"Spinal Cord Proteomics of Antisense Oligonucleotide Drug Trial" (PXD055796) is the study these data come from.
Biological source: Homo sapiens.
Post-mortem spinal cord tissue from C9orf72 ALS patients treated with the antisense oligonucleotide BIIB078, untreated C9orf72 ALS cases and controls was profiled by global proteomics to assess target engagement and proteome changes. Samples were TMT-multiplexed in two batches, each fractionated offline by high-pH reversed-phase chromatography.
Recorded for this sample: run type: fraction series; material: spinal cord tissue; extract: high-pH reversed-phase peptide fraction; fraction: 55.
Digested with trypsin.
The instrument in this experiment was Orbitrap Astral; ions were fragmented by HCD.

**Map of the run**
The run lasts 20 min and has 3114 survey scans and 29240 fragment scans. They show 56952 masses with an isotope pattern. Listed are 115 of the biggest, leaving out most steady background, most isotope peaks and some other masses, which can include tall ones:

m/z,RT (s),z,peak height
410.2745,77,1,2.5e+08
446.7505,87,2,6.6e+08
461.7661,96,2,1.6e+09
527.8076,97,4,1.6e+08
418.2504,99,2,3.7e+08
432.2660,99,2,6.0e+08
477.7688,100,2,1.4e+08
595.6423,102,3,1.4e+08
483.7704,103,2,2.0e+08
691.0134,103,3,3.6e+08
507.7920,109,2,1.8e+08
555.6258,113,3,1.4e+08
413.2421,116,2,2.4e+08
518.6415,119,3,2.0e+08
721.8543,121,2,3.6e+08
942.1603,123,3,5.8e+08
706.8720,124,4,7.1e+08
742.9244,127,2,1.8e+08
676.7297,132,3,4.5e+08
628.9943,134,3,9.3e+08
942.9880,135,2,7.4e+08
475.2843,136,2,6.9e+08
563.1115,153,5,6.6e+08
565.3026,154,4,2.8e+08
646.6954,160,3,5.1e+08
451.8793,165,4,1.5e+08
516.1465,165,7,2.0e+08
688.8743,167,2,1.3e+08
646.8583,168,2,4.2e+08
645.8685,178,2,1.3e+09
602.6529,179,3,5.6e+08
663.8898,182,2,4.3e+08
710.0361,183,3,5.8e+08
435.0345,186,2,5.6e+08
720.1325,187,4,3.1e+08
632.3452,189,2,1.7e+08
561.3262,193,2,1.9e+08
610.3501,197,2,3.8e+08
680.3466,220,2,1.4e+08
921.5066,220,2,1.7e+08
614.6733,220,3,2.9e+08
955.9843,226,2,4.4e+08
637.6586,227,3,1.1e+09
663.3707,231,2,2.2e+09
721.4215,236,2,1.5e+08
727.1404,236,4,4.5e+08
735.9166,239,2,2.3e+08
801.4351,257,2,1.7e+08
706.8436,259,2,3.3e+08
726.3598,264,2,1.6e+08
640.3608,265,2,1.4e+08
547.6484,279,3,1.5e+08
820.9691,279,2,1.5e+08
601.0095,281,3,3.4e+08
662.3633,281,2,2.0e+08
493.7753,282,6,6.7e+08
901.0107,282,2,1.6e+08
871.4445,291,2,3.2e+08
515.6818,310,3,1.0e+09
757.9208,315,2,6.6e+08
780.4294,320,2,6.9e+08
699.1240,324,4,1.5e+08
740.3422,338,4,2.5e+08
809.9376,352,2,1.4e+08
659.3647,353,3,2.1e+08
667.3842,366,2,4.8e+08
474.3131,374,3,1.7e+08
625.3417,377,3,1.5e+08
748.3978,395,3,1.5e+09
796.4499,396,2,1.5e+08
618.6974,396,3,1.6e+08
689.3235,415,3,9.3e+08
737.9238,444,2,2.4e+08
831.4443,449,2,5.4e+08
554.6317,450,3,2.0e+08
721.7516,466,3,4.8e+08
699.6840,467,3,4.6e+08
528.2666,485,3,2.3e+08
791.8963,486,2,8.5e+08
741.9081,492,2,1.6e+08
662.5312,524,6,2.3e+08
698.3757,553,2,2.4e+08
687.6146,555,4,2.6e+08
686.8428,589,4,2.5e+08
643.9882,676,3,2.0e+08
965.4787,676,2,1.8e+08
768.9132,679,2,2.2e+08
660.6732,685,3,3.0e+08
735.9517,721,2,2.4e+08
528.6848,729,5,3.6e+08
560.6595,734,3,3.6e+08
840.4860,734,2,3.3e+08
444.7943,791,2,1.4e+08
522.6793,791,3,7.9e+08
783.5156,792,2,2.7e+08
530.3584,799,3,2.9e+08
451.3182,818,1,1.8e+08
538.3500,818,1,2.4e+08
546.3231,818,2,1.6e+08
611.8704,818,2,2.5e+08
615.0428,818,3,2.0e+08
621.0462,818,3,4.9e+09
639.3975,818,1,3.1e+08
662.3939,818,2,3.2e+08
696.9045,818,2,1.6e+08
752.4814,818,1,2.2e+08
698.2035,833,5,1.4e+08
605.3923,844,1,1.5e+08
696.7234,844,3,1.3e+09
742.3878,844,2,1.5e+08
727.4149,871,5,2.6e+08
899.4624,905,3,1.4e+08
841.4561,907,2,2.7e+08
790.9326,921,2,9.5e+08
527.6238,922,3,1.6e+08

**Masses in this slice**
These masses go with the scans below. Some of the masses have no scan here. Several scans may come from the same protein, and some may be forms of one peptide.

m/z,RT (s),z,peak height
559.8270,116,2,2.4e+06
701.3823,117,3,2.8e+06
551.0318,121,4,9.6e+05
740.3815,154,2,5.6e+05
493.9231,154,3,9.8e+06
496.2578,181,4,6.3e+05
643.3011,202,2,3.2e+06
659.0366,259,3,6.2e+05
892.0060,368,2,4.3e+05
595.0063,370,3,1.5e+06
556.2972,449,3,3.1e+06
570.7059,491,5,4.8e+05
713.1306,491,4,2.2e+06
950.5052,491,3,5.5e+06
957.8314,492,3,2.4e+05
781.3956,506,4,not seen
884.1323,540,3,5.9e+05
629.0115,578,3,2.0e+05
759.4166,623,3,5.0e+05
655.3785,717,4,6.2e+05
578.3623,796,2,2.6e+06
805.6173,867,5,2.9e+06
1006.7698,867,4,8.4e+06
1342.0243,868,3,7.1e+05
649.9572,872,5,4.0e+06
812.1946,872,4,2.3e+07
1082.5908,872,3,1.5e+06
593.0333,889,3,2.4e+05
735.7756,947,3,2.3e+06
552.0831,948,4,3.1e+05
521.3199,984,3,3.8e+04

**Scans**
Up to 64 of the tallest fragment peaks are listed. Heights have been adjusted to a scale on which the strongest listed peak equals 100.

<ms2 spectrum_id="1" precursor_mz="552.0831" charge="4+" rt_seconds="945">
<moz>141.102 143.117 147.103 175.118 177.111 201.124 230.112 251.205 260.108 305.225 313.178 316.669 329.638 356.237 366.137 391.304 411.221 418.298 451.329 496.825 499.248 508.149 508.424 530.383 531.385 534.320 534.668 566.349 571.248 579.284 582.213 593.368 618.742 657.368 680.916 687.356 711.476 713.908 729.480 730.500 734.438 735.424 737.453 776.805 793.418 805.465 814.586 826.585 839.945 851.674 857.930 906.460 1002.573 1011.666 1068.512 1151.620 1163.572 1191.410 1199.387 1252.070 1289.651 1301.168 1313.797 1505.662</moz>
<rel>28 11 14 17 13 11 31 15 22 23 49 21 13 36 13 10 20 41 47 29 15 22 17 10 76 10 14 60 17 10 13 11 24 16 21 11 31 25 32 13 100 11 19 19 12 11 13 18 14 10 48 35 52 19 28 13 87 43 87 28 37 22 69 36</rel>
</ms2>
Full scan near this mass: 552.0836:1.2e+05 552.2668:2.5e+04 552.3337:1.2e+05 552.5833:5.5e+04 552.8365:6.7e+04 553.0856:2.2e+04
Assignment: [TMTpro]-LIPTLVSIMQAPADK[TMTpro] - very likely, 90%
From: Importin-9 (IPO9, Q96P70)
Ions assigned:
y2	566.349
y4	734.438
y5	805.465
b1	418.298
b2	531.385
b4	729.480
b4-H2O	711.476

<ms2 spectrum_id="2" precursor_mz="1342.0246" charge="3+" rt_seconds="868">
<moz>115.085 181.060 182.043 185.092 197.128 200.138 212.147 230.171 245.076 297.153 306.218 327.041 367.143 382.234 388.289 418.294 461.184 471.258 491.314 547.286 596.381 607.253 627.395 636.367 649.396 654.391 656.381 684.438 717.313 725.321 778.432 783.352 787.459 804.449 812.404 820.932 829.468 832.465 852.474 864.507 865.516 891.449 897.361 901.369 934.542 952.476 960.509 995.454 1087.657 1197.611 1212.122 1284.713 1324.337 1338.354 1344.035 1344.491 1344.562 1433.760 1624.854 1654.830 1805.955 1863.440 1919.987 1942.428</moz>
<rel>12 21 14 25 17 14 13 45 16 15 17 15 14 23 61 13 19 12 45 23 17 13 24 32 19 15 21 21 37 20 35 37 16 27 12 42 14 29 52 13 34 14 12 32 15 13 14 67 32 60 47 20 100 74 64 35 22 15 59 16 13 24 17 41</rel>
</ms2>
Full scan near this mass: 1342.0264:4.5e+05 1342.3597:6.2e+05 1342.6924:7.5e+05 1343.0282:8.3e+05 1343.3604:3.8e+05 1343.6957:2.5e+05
Assignment: [TMTpro]-VSYPLC[Carbamidomethyl]FIFSSPVGC[Carbamidomethyl]K[TMTpro]PEQQMMYAGSK[TMTpro] - toss-up, 60%; or something else - toss-up, 40%
From: Glia maturation factor beta (GMFB, P60983) (or a close relative), if the peptide is right
Ions assigned:
y5	829.468
y6	960.509
b2	491.314
b3	654.391
b5	864.507
b8	1284.713
y4-NH3	649.396
b3-H2O	636.367

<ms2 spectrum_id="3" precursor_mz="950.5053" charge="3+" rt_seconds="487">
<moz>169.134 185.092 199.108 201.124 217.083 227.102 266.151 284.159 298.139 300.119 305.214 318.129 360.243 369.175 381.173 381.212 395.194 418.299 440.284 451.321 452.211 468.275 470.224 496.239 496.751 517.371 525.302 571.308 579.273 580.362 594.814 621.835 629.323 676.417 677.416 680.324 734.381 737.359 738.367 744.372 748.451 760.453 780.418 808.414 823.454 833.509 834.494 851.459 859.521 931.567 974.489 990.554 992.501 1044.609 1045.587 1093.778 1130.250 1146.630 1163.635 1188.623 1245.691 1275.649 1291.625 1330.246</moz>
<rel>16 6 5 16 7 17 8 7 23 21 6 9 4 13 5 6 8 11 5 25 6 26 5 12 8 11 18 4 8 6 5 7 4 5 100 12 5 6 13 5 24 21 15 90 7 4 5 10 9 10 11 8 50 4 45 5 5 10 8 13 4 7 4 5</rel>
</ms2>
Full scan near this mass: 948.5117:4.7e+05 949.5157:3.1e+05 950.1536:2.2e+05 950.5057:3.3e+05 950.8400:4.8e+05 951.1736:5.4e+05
Assignment: [TMTpro]-YGPGEPSPVSETVVTPEAAPEK[TMTpro] - near certain, 99%
From: Neural cell adhesion molecule L1 (L1CAM, P32004)
Ions assigned:
y1	451.321
y2	580.362
y3	677.416
y4	748.451
y7	1045.587
y8	1146.630
y9	1245.691
b1	468.275
b2	525.302
b5	808.414
b7	992.501
b9	1188.623
b10	1275.649
b7-H2O	974.489
a1	440.284
a5	780.418
PS internal	185.092
TP internal	199.108
TV internal	201.124
SE internal	217.083
EP internal	227.102
SPV-H2O internal	266.151
SPV internal	284.159
PEA internal	298.139
SET-H2O internal	300.119
SET internal	318.129
PEAA internal	369.175
PGEP internal	381.173
PSPV internal	381.212
intact tag	305.214

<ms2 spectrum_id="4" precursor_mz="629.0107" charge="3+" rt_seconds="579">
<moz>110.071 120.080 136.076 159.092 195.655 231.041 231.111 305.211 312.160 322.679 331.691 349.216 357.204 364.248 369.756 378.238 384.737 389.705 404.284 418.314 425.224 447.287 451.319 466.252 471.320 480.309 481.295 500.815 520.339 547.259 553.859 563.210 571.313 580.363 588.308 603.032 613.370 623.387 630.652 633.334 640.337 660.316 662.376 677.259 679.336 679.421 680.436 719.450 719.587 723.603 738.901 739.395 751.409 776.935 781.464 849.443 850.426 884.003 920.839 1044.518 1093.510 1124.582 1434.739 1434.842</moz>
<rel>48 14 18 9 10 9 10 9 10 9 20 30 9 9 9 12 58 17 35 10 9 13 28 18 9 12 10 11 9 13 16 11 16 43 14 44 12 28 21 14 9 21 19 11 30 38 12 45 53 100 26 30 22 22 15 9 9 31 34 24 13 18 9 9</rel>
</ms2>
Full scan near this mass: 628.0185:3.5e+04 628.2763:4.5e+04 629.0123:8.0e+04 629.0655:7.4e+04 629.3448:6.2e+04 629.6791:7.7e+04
Assignment: [TMTpro]-VC[Carbamidomethyl]DVAEDLVEK[TMTpro] - near certain, 99%
From: Glia maturation factor beta (GMFB, P60983)
Ions assigned:
y1	451.319
y2	580.363
y3	679.421
b1	404.284
b3	679.336
b5	849.443
b7	1093.510
intact tag	305.211

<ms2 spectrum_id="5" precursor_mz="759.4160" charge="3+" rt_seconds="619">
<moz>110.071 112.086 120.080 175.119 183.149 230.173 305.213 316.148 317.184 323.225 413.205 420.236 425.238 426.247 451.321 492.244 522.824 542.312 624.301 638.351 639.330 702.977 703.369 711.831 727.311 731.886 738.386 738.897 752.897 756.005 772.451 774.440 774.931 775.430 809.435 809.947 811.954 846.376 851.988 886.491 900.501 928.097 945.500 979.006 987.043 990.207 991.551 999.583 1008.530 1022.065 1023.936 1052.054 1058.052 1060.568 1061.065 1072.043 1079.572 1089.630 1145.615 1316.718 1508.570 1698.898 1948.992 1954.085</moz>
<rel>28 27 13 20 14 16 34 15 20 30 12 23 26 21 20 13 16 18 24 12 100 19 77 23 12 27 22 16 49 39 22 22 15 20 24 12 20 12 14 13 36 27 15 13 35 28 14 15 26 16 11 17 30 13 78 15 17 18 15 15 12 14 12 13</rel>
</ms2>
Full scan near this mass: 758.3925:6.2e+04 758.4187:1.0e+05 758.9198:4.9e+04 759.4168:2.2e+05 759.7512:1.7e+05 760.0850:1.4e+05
Assignment: [TMTpro]-GDRIESLSDQVLLLEER - near certain, 99%
From: Epidermal growth factor-like protein 8 (EGFL8, Q99944)
Ions assigned:
y1	175.119
y6	772.451
y8	999.583
y15^2+	900.501
b3^2+	317.184
b9^2+	639.330
b10^2+	703.369
b11^2+	752.897
b12^2+	809.435
b15^2+	987.043
b6-NH3	945.500
b8-NH3	1145.615
LSD internal	316.148
imm R-NH3	112.086
intact tag	305.213

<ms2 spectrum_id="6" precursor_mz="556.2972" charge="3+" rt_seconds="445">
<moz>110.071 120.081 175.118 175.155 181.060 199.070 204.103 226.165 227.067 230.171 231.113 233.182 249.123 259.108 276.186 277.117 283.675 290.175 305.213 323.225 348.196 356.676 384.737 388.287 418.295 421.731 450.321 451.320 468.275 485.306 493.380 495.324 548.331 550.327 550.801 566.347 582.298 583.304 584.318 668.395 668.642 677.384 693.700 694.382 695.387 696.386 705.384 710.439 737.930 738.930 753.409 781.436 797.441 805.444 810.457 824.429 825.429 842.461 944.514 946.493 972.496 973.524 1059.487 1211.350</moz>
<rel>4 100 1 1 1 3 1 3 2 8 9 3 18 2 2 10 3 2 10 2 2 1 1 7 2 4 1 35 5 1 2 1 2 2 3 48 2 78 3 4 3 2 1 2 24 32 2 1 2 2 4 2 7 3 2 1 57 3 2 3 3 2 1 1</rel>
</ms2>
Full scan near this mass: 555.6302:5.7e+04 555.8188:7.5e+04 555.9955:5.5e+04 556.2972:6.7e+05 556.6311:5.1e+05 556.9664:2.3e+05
Assignment: [TMTpro]-YDIEFEDK[TMTpro] - near certain, 99%
From: Neural cell adhesion molecule L1 (L1CAM, P32004)
Ions assigned:
y1	451.320
y1^2+	226.165
y2	566.347
y2^2+	283.675
y3	695.387
y3^2+	348.196
y4	842.461
y4^2+	421.731
b1	468.275
b2	583.304
b3	696.386
b4	825.429
b5	972.496
y2-H2O	548.331
y3-H2O	677.384
a3	668.395
EF-CO internal	249.123
EF-H2O internal	259.108
EF internal	277.117
imm F	120.081
intact tag	305.213

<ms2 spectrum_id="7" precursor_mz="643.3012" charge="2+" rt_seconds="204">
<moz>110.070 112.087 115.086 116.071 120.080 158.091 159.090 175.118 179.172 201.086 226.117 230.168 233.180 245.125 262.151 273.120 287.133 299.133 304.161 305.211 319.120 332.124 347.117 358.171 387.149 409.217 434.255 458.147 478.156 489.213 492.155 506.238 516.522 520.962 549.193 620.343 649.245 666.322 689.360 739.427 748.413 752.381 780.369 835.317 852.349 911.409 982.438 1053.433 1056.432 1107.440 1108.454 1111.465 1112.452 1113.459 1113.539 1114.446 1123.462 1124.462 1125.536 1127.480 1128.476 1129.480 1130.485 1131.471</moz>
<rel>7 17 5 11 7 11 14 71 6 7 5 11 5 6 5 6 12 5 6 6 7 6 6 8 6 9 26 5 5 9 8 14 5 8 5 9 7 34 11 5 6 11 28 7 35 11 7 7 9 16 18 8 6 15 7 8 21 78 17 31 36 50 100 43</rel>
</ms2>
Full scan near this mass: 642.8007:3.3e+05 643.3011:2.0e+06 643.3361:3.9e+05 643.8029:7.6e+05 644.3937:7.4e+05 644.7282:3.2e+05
Assignment: [TMTpro]-EWC[Carbamidomethyl]MAER - near certain, 99%
From: Vacuolar protein sorting-associated protein 53 homolog (VPS53, Q5VIR6)
Ions assigned:
y1	175.118
y2	304.161
y4	506.238
y6	852.349
b1	434.255
b2	620.343
b3	780.369
b4	911.409
b5	982.438
b6	1111.465
y1-NH3	158.091
y2-NH3	287.133
y3-NH3	358.171
y4-NH3	489.213
y5-NH3	649.245
y6-NH3	835.317
a3	752.381
MAE internal	332.124
WC[Carbamidomethyl]M internal	478.156
C[Carbamidomethyl]MAE internal	492.155
WC[Carbamidomethyl]MA internal	549.193
imm R-NH3	112.087
imm W	159.090
intact tag	305.211

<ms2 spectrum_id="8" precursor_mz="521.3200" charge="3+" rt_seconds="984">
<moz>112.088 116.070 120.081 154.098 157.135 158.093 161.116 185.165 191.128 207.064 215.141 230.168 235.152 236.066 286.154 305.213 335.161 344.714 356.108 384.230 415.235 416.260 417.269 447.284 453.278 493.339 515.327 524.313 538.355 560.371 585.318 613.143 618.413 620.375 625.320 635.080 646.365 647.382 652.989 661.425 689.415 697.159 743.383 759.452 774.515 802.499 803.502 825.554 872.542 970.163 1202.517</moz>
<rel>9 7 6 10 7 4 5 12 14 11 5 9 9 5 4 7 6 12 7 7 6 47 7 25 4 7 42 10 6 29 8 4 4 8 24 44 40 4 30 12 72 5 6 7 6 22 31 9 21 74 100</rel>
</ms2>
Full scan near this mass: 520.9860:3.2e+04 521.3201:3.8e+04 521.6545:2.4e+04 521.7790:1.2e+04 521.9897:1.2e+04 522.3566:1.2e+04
Assignment: [TMTpro]-AAIELLMVLAGR at M+1 - near certain, 99%
From: F-box/LRR-repeat protein 8 (FBXL8, Q96CD0)
Ions assigned:
y4	416.260
y5	515.327
y6	646.365
y7	759.452
y8	872.542
b2	447.284
b3	560.371
b4	689.415
b5	802.499
y1-NH3	158.093
y3-NH3	286.154
MVLA internal	415.235
imm R-NH3	112.088
intact tag	305.213
b5 M+1	803.502

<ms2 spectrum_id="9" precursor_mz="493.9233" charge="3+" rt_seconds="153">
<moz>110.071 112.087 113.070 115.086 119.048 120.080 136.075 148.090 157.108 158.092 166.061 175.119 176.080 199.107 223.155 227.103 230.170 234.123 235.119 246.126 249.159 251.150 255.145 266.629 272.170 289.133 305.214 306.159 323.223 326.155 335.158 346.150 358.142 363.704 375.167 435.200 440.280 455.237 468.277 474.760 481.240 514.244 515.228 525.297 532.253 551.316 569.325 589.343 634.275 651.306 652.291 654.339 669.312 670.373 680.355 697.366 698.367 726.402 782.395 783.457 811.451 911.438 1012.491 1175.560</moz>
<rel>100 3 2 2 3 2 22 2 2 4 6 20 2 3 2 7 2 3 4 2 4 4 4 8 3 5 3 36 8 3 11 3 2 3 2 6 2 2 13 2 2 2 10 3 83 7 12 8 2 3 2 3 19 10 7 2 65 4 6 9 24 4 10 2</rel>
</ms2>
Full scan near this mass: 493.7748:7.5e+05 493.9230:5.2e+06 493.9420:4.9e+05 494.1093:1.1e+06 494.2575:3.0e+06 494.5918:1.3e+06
Assignment: [TMTpro]-YTEIHPEMR - near certain, 99%
From: ADP-ribosyl cyclase/cyclic ADP-ribose hydrolase 1 (CD38, P28907)
Ions assigned:
y1	175.119
y2	306.159
y3	435.200
y4	532.253
y4^2+	266.629
y5	669.312
y5^2+	335.158
y6	782.395
y7	911.438
y8	1012.491
b1	468.277
b2	569.325
b3	698.367
b4	811.451
b5^2+	474.760
y1-H2O	157.108
y1-NH3	158.092
y2-NH3	289.133
y4-H2O	514.244
y4-NH3	515.228
y5-H2O	651.306
y5-NH3	652.291
y5-H2O^2+	326.155
b2-H2O	551.316
b3-H2O	680.355
a1	440.280
a3	670.373
a4	783.457
PE-CO internal	199.107
IH-CO internal	223.155
PE internal	227.103
HP internal	235.119
IH internal	251.150
PEM internal	358.142
TEIH internal	481.240
imm H	110.071
imm R-NH3	112.087
imm Y	136.075
intact tag	305.214

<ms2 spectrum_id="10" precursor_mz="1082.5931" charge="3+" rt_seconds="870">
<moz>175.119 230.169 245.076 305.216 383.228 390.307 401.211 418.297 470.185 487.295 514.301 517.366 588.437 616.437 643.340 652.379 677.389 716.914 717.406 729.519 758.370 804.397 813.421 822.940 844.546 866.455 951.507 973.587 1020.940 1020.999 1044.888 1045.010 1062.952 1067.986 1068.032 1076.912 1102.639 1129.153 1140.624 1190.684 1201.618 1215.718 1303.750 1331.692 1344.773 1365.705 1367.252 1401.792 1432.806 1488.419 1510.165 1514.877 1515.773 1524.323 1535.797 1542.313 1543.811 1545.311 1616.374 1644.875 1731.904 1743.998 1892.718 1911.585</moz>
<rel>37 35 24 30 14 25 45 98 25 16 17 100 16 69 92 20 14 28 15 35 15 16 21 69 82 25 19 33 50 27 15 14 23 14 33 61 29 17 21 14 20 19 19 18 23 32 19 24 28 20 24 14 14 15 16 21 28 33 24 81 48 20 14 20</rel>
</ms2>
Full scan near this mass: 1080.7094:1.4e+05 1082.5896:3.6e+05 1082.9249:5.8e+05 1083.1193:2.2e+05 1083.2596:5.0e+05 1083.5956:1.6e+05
Assignment: [TMTpro]-LVVLDEELEGISPDELK[TMTpro]DELPER - near certain, 99%
From: Glia maturation factor beta (GMFB, P60983)
Ions assigned:
y1	175.119
y3	401.211
y4	514.301
y5	643.340
y6	758.370
y7	1190.684
y8	1303.750
y8^2+	652.379
y9	1432.806
y9^2+	716.914
y11	1644.875
y11^2+	822.940
y12	1731.904
y12^2+	866.455
y14^2+	951.507
y18^2+	1201.618
b1	418.297
b2	517.366
b3	616.437
b4	729.519
b5	844.546
b6	973.587
b7	1102.639
b8	1215.718
b9	1344.773
b10	1401.792
b11	1514.877
a1	390.307
a3	588.437
precursor-NH3^3+	1076.912
DE internal	245.076
intact tag	305.216

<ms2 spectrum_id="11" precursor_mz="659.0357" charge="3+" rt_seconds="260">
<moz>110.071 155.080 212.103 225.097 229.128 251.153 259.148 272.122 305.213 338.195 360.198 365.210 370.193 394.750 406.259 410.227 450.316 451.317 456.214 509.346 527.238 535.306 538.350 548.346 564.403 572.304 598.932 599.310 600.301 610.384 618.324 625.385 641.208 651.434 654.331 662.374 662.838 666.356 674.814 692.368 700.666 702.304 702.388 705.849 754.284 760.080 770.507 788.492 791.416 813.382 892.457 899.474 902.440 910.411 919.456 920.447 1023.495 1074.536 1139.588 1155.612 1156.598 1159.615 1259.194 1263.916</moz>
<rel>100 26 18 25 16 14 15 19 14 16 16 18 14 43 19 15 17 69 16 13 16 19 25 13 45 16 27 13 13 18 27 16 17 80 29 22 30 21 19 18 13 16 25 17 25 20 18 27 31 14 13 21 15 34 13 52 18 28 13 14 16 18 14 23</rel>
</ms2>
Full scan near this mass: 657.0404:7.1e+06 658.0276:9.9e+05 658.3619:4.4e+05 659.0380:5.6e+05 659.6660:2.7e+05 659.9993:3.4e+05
Assignment: [TMTpro]-EVEEEPGIHSLK[TMTpro] - near certain, 99%
From: Hypoxia up-regulated protein 1 (HYOU1, Q9Y4L1)
Ions assigned:
y1	451.317
y2	564.403
y3	651.434
y4	788.492
y4^2+	394.750
b3	662.374
b4	791.416
b5	920.447
b7	1074.536
b9^2+	662.838
b5-H2O	902.440
a1	406.259
a5	892.457
imm H	110.071
intact tag	305.213

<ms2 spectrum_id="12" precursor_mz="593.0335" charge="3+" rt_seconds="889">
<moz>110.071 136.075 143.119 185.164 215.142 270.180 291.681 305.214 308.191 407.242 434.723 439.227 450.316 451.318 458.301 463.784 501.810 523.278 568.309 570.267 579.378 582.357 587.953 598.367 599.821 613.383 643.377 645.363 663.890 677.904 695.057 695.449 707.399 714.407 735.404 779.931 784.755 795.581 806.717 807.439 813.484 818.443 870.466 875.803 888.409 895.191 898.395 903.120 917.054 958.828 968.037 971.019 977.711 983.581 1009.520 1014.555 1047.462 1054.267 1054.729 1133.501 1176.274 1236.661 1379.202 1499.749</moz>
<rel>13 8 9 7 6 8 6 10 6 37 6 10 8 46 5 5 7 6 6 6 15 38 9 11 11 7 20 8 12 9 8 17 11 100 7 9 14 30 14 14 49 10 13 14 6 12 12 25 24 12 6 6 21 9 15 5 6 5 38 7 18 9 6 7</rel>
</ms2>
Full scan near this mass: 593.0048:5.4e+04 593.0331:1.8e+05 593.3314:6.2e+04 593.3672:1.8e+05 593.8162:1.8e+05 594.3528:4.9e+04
Assignment: [TMTpro]-AD[Dehydrated]GLAVIGVLMK[TMTpro] - very likely, 85%; or something else - long shot, 15%
From: Carbonic anhydrase 1 (CA1, P00915)
Ions assigned:
y1	451.318
y2	582.357
y2^2+	291.681
y3	695.449
b4	643.377
b5	714.407
b6	813.484
b8	983.581
VIG internal	270.180
intact tag	305.214

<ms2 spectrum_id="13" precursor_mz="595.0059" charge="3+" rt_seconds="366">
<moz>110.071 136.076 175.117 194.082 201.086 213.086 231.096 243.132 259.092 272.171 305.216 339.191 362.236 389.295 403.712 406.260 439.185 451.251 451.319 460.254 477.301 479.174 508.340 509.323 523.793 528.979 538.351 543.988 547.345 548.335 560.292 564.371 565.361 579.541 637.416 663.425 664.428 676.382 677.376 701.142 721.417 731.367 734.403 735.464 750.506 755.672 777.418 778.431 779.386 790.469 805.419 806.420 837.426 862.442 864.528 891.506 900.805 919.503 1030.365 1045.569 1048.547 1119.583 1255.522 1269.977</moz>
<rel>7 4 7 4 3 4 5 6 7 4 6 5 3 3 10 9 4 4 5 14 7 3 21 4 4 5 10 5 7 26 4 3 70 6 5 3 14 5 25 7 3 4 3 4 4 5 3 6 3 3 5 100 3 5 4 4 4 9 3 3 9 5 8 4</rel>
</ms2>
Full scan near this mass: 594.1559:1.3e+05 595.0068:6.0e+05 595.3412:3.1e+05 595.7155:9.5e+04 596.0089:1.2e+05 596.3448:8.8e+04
Assignment: [TMTpro]-TAAEEIEAVGGK[TMTpro] - near certain, 99%
From: Hydroxysteroid dehydrogenase-like protein 2 (HSDL2, Q6YN16)
Ions assigned:
y1	451.319
y2	508.340
y3	565.361
y4	664.428
y5	735.464
b1	406.260
b2	477.301
b3	548.335
b4	677.376
b5	806.420
b6	919.503
b7	1048.547
b8	1119.583
a6	891.506
AE internal	201.086
EE-CO internal	231.096
EI internal	243.132
EE internal	259.092
intact tag	305.216

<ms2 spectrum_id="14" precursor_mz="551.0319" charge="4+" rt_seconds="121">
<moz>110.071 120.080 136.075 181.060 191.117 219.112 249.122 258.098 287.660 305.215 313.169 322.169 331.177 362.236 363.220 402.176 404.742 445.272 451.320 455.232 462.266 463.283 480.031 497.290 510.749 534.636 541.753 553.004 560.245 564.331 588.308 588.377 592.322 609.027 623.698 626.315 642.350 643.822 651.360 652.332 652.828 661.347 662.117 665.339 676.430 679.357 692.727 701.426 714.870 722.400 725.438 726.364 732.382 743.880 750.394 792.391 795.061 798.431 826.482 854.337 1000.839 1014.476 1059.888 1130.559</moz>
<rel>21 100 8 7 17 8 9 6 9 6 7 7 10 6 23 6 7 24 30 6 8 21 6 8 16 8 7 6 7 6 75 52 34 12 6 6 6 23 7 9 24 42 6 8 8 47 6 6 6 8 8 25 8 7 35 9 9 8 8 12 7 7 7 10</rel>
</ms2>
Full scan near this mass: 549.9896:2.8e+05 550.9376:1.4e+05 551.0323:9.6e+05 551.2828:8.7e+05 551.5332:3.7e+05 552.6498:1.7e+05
Assignment: [TMTpro]-GTESAFEGEYTHHK[TMTpro] - near certain, 99%
From: Methionine-R-sulfoxide reductase B3 (MSRB3, Q8IXL7)
Ions assigned:
y1	451.320
y2	588.377
y3	725.438
y3^2+	363.220
y4	826.482
y7^2+	588.308
y8^2+	652.828
y9^2+	726.364
b1	362.236
b2	463.283
b3	592.322
b4	679.357
b5	750.394
y4-H2O^2+	404.742
y8-H2O^2+	643.822
b2-H2O	445.272
b4-H2O	661.347
b5-H2O	732.382
a3	564.331
a4	651.360
a5	722.400
AF-CO internal	191.117
AF internal	219.112
YTH internal	402.176
imm H	110.071
imm F	120.080
imm Y	136.075
intact tag	305.215

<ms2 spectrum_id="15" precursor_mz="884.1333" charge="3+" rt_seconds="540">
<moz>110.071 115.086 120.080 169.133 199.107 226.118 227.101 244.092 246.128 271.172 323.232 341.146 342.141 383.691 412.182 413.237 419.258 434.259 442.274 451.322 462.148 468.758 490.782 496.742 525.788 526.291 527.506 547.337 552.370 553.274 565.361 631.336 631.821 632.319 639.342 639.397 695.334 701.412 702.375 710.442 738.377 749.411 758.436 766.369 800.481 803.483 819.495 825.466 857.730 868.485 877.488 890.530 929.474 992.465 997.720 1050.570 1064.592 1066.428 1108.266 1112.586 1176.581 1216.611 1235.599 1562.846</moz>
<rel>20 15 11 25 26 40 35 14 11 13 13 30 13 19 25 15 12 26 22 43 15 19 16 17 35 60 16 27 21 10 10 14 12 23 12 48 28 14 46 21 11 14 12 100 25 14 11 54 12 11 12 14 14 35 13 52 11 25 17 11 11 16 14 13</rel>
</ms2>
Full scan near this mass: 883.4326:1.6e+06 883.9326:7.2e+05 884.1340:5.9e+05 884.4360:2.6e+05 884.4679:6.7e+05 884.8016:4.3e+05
Assignment: [TMTpro]-M[Oxidation]GGEAPELALDPVPQDASTK[TMTpro] - near certain, 99%
From: Apoptosis regulator BAX (BAX, Q07812)
Ions assigned:
y1	451.322
y2	552.370
y3	639.397
y4	710.442
y5	825.466
y5^2+	413.237
y7	1050.570
y7^2+	525.788
b4	695.334
b5	766.369
b7	992.465
b9	1176.581
y6-NH3^2+	468.758
b4-CH4SO	631.336
b5-CH4SO	702.375
b9-CH4SO	1112.586
a5	738.377
GGE internal	244.092
PQD internal	341.146
PQDA internal	412.182

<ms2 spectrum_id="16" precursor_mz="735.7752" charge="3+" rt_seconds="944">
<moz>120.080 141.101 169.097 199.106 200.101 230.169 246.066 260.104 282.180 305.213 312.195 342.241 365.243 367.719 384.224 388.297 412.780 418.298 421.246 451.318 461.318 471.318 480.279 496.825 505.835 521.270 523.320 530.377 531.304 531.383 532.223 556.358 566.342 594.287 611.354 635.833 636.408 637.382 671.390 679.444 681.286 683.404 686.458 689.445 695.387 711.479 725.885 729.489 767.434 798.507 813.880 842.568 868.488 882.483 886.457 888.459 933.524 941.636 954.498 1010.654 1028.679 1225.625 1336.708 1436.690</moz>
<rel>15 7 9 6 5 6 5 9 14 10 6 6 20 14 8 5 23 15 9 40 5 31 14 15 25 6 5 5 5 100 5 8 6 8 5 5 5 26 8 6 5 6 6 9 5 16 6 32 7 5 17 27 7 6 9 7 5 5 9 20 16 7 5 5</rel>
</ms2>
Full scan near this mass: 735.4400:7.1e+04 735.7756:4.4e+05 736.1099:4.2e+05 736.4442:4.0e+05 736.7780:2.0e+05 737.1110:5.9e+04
The same neutral mass as scan 1, at another charge and at about the same time. Recurring here: scan 1's b1, b2, b4 and y2.
Assignment: [TMTpro]-LIPTLVSIMQAPADK[TMTpro] - near certain, 99%
From: Importin-9 (IPO9, Q96P70)
Ions assigned:
y1	451.318
y2	566.342
y3	637.382
y4^2+	367.719
y6	933.524
b1	418.298
b2	531.383
b4	729.489
b5	842.568
b6	941.636
b7	1028.679
b4-H2O	711.479
b7-H2O	1010.654
AP-CO internal	141.101
AP internal	169.097
PT internal	199.106
QA internal	200.101
MQ internal	260.104
intact tag	305.213

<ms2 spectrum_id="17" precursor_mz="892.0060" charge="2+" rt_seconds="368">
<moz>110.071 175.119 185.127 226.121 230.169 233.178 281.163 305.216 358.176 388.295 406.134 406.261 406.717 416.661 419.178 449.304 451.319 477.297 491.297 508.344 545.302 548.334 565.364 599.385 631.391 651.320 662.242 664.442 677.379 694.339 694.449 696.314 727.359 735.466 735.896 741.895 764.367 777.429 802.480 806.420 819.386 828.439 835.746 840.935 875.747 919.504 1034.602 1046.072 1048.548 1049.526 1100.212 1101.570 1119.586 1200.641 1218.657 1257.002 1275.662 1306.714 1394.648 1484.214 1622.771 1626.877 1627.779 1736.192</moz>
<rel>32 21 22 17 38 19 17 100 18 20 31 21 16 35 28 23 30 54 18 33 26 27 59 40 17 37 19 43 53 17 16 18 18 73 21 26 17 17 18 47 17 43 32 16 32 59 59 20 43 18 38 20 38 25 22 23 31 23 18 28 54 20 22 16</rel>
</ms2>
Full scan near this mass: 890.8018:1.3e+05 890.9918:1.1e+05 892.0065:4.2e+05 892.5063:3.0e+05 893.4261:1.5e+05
The same neutral mass as scan 13, at another charge and at about the same time. Recurring here: that scan's b5, b6, b7, b8, y1, y2, y3 and y5.
Assignment: [TMTpro]-TAAEEIEAVGGK[TMTpro] - near certain, 99%
From: Hydroxysteroid dehydrogenase-like protein 2 (HSDL2, Q6YN16)
Ions assigned:
y1	451.319
y2	508.344
y3	565.364
y5	735.466
y10	1306.714
b1	406.261
b2	477.297
b3	548.334
b4	677.379
b5	806.420
b6	919.504
b7	1048.548
b8	1119.586
b9	1218.657
b10	1275.662
y8-NH3^2+	545.302
b8-H2O	1101.570
b9-H2O	1200.641
a2	449.304
intact tag	305.216

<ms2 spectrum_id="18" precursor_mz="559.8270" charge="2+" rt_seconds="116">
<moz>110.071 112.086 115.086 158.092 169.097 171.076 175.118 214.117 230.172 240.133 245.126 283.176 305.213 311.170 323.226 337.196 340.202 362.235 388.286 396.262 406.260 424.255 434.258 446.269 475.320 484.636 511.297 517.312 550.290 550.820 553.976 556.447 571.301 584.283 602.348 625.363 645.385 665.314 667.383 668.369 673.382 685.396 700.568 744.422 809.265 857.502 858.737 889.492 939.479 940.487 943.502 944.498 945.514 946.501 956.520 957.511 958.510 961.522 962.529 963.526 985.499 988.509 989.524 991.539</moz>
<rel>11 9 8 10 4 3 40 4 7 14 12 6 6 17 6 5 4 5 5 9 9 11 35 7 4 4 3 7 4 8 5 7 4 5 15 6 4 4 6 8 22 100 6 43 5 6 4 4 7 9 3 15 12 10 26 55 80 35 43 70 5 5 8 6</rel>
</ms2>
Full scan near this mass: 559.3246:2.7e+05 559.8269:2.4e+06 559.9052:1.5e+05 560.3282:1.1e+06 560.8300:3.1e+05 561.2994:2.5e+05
Assignment: [TMTpro]-EPAAAISR - near certain, 99%
From: Drebrin-like protein (DBNL, Q9UJU6)
Ions assigned:
y1	175.118
y4	446.269
y5	517.312
y7	685.396
b1	434.258
b3	602.348
b4	673.382
b5	744.422
b6	857.502
y1-NH3	158.092
y2-NH3	245.126
y7-H2O	667.383
y7-NH3	668.369
a1	406.260
a4	645.385
precursor-H2O^2+	550.820
AAA internal	214.117
PAA internal	240.133
PAAA internal	311.170
PAAAI internal	424.255
imm R-NH3	112.086
intact tag	305.213

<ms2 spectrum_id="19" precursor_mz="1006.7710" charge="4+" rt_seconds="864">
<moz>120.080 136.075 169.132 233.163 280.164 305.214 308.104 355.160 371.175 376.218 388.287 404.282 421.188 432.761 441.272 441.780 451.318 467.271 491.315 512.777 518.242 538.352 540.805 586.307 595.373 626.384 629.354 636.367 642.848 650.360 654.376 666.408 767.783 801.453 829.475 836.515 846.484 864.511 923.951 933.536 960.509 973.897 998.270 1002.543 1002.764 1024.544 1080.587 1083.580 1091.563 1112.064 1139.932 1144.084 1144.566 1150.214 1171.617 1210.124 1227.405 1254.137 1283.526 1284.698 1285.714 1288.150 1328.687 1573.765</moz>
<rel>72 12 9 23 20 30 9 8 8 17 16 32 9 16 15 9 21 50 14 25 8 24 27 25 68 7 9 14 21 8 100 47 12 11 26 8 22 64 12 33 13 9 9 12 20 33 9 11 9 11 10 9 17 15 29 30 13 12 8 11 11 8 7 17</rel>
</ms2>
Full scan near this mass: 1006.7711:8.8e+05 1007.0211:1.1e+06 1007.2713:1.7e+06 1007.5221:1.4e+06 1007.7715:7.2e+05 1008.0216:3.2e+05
Assignment: [TMTpro]-VSYPLC[Carbamidomethyl]FIFSSPVGC[Carbamidomethyl]K[TMTpro]PEQQMMYAGSK[TMTpro] - near certain, 99%
From: Glia maturation factor beta (GMFB, P60983) (or a close relative)
Ions assigned:
y1	451.318
y2	538.352
y3	595.373
y4	666.408
y5	829.475
y6	960.509
y7	1091.563
y11	1573.765
y14^2+	1112.064
y16^2+	1210.124
b1	404.282
b2	491.315
b3	654.376
b5	864.511
b6	1024.544
b7	1171.617
b8	1284.698
y18-H2O^2+	1288.150
b3-H2O	636.367
a3	626.384
a5	836.515
C[Carbamidomethyl]F internal	308.104
PEQ internal	355.160
PLC[Carbamidomethyl] internal	371.175
LC[Carbamidomethyl]F internal	421.188
PLC[Carbamidomethyl]F internal	518.242
GC[Carbamidomethyl]K[TMTpro] internal	650.360
PVGC[Carbamidomethyl]K[TMTpro] internal	846.484
imm F	120.080
imm Y	136.075
intact tag	305.214

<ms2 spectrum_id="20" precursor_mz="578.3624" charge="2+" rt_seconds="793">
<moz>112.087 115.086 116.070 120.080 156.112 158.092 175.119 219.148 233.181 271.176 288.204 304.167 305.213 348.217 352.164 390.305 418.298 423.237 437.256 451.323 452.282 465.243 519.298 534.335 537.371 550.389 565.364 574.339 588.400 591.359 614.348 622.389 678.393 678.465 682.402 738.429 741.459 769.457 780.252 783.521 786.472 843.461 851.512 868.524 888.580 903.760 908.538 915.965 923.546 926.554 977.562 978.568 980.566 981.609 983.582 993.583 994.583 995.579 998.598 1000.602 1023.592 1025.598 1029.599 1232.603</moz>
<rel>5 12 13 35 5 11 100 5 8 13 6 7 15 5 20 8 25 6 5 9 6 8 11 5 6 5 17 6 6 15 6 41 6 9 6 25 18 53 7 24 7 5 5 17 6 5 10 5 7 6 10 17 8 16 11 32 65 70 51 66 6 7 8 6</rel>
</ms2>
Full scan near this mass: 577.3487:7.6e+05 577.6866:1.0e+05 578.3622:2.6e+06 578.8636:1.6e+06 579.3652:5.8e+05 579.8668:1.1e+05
Assignment: [TMTpro]-LFGFVLR - near certain, 99%
From: DCC-interacting protein 13-alpha (APPL1, Q9UKG1)
Ions assigned:
y1	175.119
y2	288.204
y4	534.335
y5	591.359
y6	738.429
b1	418.298
b2	565.364
b3	622.389
b4	769.457
b5	868.524
b6	981.609
y1-NH3	158.092
y2-NH3	271.176
y5-NH3	574.339
a1	390.305
a2	537.371
a4	741.459
GFV internal	304.167
FGF internal	352.164
imm R-NH3	112.087
imm F	120.080
intact tag	305.213

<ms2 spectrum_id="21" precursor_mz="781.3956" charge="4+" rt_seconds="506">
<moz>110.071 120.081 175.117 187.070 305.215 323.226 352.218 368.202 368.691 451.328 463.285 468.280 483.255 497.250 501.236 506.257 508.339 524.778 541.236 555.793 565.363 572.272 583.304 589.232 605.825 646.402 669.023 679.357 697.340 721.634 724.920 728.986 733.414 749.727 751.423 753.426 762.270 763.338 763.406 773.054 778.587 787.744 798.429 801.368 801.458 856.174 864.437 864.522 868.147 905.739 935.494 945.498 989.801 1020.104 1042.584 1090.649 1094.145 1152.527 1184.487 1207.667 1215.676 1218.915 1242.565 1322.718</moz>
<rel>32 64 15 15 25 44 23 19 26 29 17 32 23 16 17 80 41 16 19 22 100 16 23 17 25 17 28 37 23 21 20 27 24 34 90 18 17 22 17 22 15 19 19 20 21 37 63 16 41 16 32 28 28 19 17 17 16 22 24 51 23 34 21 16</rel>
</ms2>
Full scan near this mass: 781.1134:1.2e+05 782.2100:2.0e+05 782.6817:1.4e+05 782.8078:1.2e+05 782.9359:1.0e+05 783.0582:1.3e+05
Assignment: [TMTpro]-ASSEGQFVVLSSSQSEESDLGEGGK[TMTpro] - very likely, 90%
From: DCC-interacting protein 13-alpha (APPL1, Q9UKG1)
Ions assigned:
y1	451.328
y2	508.339
y3	565.363
y5	751.423
y6	864.522
b2	463.285
b4	679.357
b6	864.437
b10	1322.718
y5-H2O	733.414
y8-H2O^2+	524.778
y11-H2O^2+	697.340
imm F	120.081
intact tag	305.215

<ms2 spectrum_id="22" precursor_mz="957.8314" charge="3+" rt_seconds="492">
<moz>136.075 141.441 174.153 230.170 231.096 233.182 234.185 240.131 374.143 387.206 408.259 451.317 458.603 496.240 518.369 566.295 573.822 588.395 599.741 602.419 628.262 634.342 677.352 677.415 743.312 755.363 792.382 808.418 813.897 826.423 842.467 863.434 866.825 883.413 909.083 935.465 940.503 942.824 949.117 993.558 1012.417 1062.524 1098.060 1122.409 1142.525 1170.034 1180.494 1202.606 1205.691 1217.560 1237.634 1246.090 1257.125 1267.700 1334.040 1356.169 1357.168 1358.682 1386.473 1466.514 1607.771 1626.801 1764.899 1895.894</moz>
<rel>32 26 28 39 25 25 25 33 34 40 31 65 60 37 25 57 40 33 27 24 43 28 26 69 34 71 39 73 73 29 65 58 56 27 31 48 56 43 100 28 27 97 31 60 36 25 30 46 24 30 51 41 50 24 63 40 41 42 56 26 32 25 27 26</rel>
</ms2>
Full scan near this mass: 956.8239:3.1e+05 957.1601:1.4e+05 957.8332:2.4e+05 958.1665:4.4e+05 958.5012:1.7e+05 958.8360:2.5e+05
Assignment: [TMTpro]-YGPGEPSPVSETVVTPEAAPEK[TMTpro] and a sodium ion in place of a proton (+21.982 Da), position not fixed by the fragments - toss-up, 40%; or something else - toss-up, 60%
From: Neural cell adhesion molecule L1 (L1CAM, P32004), if the peptide is right
Ions assigned:
y1	451.317
y3	677.415
y8^2+	573.822
y15^2+	940.503
y21^2+	1202.606
b5	808.418
b13	1626.801
imm Y	136.075

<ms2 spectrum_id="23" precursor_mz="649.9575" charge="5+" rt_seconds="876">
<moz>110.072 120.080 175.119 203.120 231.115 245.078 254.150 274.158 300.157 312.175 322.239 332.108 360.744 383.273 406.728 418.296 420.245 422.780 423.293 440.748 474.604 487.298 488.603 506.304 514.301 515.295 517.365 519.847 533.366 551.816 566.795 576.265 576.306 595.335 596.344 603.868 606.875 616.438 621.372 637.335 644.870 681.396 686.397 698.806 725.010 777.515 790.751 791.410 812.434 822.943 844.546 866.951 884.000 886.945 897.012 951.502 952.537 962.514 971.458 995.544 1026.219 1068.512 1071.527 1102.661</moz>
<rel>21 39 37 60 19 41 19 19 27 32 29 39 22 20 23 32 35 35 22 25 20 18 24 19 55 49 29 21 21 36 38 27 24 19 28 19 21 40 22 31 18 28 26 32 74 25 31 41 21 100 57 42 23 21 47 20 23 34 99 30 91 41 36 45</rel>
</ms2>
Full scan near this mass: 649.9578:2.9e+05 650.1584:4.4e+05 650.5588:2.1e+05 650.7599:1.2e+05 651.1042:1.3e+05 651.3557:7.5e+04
The same neutral mass as scan 10, in a different charge state and at about the same time. Recurring here: scan 10's b1, b2, b3, b5, y1, y4, y11^2+ and y14^2+.
Assignment: [TMTpro]-LVVLDEELEGISPDELK[TMTpro]DELPER - very likely, 90%
From: Glia maturation factor beta (GMFB, P60983)
Ions assigned:
y1	175.119
y4	514.301
y11^2+	822.943
y14^2+	951.502
b1	418.296
b2	517.365
b3	616.438
b5	844.546

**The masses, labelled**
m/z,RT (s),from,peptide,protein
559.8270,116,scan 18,[TMTpro]-EPAAAISR,DBNL
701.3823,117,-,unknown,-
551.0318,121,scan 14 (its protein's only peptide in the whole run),[TMTpro]-GTESAFEGEYTHHK[TMTpro],MSRB3 (rests on one peptide)
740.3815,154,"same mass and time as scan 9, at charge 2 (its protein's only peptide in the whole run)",[TMTpro]-YTEIHPEMR,CD38 (rests on one peptide)
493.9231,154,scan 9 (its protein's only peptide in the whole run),[TMTpro]-YTEIHPEMR,CD38 (rests on one peptide)
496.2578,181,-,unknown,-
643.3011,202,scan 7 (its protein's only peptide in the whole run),[TMTpro]-EWC[Carbamidomethyl]MAER,VPS53 (rests on one peptide)
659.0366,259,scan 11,[TMTpro]-EVEEEPGIHSLK[TMTpro],HYOU1
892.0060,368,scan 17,[TMTpro]-TAAEEIEAVGGK[TMTpro],HSDL2
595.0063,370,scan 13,[TMTpro]-TAAEEIEAVGGK[TMTpro],HSDL2
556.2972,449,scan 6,[TMTpro]-YDIEFEDK[TMTpro],L1CAM
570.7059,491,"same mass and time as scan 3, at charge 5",[TMTpro]-YGPGEPSPVSETVVTPEAAPEK[TMTpro],L1CAM
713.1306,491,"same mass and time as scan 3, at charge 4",[TMTpro]-YGPGEPSPVSETVVTPEAAPEK[TMTpro],L1CAM
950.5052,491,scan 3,[TMTpro]-YGPGEPSPVSETVVTPEAAPEK[TMTpro],L1CAM
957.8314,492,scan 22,[TMTpro]-YGPGEPSPVSETVVTPEAAPEK[TMTpro] + a sodium ion in place of a proton (+21.982 Da) (site open) (only a guess),"L1CAM, if the peptide is right"
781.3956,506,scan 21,[TMTpro]-ASSEGQFVVLSSSQSEESDLGEGGK[TMTpro],APPL1
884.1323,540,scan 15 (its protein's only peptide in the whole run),[TMTpro]-M[Oxidation]GGEAPELALDPVPQDASTK[TMTpro],BAX (rests on one peptide)
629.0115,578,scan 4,[TMTpro]-VC[Carbamidomethyl]DVAEDLVEK[TMTpro],GMFB
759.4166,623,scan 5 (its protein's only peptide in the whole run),[TMTpro]-GDRIESLSDQVLLLEER,EGFL8 (rests on one peptide)
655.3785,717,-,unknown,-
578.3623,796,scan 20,[TMTpro]-LFGFVLR,APPL1
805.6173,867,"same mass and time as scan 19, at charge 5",[TMTpro]-VSYPLC[Carbamidomethyl]FIFSSPVGC[Carbamidomethyl]K[TMTpro]PEQQMMYAGSK[TMTpro],GMFB (or a close relative)
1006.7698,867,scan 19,[TMTpro]-VSYPLC[Carbamidomethyl]FIFSSPVGC[Carbamidomethyl]K[TMTpro]PEQQMMYAGSK[TMTpro],GMFB (or a close relative)
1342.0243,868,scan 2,[TMTpro]-VSYPLC[Carbamidomethyl]FIFSSPVGC[Carbamidomethyl]K[TMTpro]PEQQMMYAGSK[TMTpro] (uncertain),"GMFB (or a close relative), if the peptide is right"
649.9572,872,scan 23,[TMTpro]-LVVLDEELEGISPDELK[TMTpro]DELPER,GMFB
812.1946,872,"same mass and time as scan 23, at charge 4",[TMTpro]-LVVLDEELEGISPDELK[TMTpro]DELPER,GMFB
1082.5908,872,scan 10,[TMTpro]-LVVLDEELEGISPDELK[TMTpro]DELPER,GMFB
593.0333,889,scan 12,[TMTpro]-AD[Dehydrated]GLAVIGVLMK[TMTpro],CA1
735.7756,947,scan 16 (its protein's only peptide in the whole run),[TMTpro]-LIPTLVSIMQAPADK[TMTpro],IPO9 (rests on one peptide)
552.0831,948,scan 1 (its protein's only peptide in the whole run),[TMTpro]-LIPTLVSIMQAPADK[TMTpro],IPO9 (rests on one peptide)
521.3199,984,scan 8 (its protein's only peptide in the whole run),[TMTpro]-AAIELLMVLAGR at M+1,FBXL8 (rests on one peptide)

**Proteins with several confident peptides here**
- Scans 3 and 6: 2 peptides of Neural cell adhesion molecule L1 (L1CAM, P32004). These scans cover residues 648-655 and 695-716 of its 1257 residues. Scan 22 may belong here too.
- Scans 4, 10, 19 and 23: 3 peptides of Glia maturation factor beta (GMFB, P60983). These scans cover residues 7-17, 42-64 and 82-108 of its 142 residues. 1 of the peptides could also come from a close relative. Scan 2 may belong here too.
- Scans 20 and 21: 2 peptides of DCC-interacting protein 13-alpha (APPL1, Q9UKG1). These scans cover residues 583-589 and 679-703 of its 709 residues.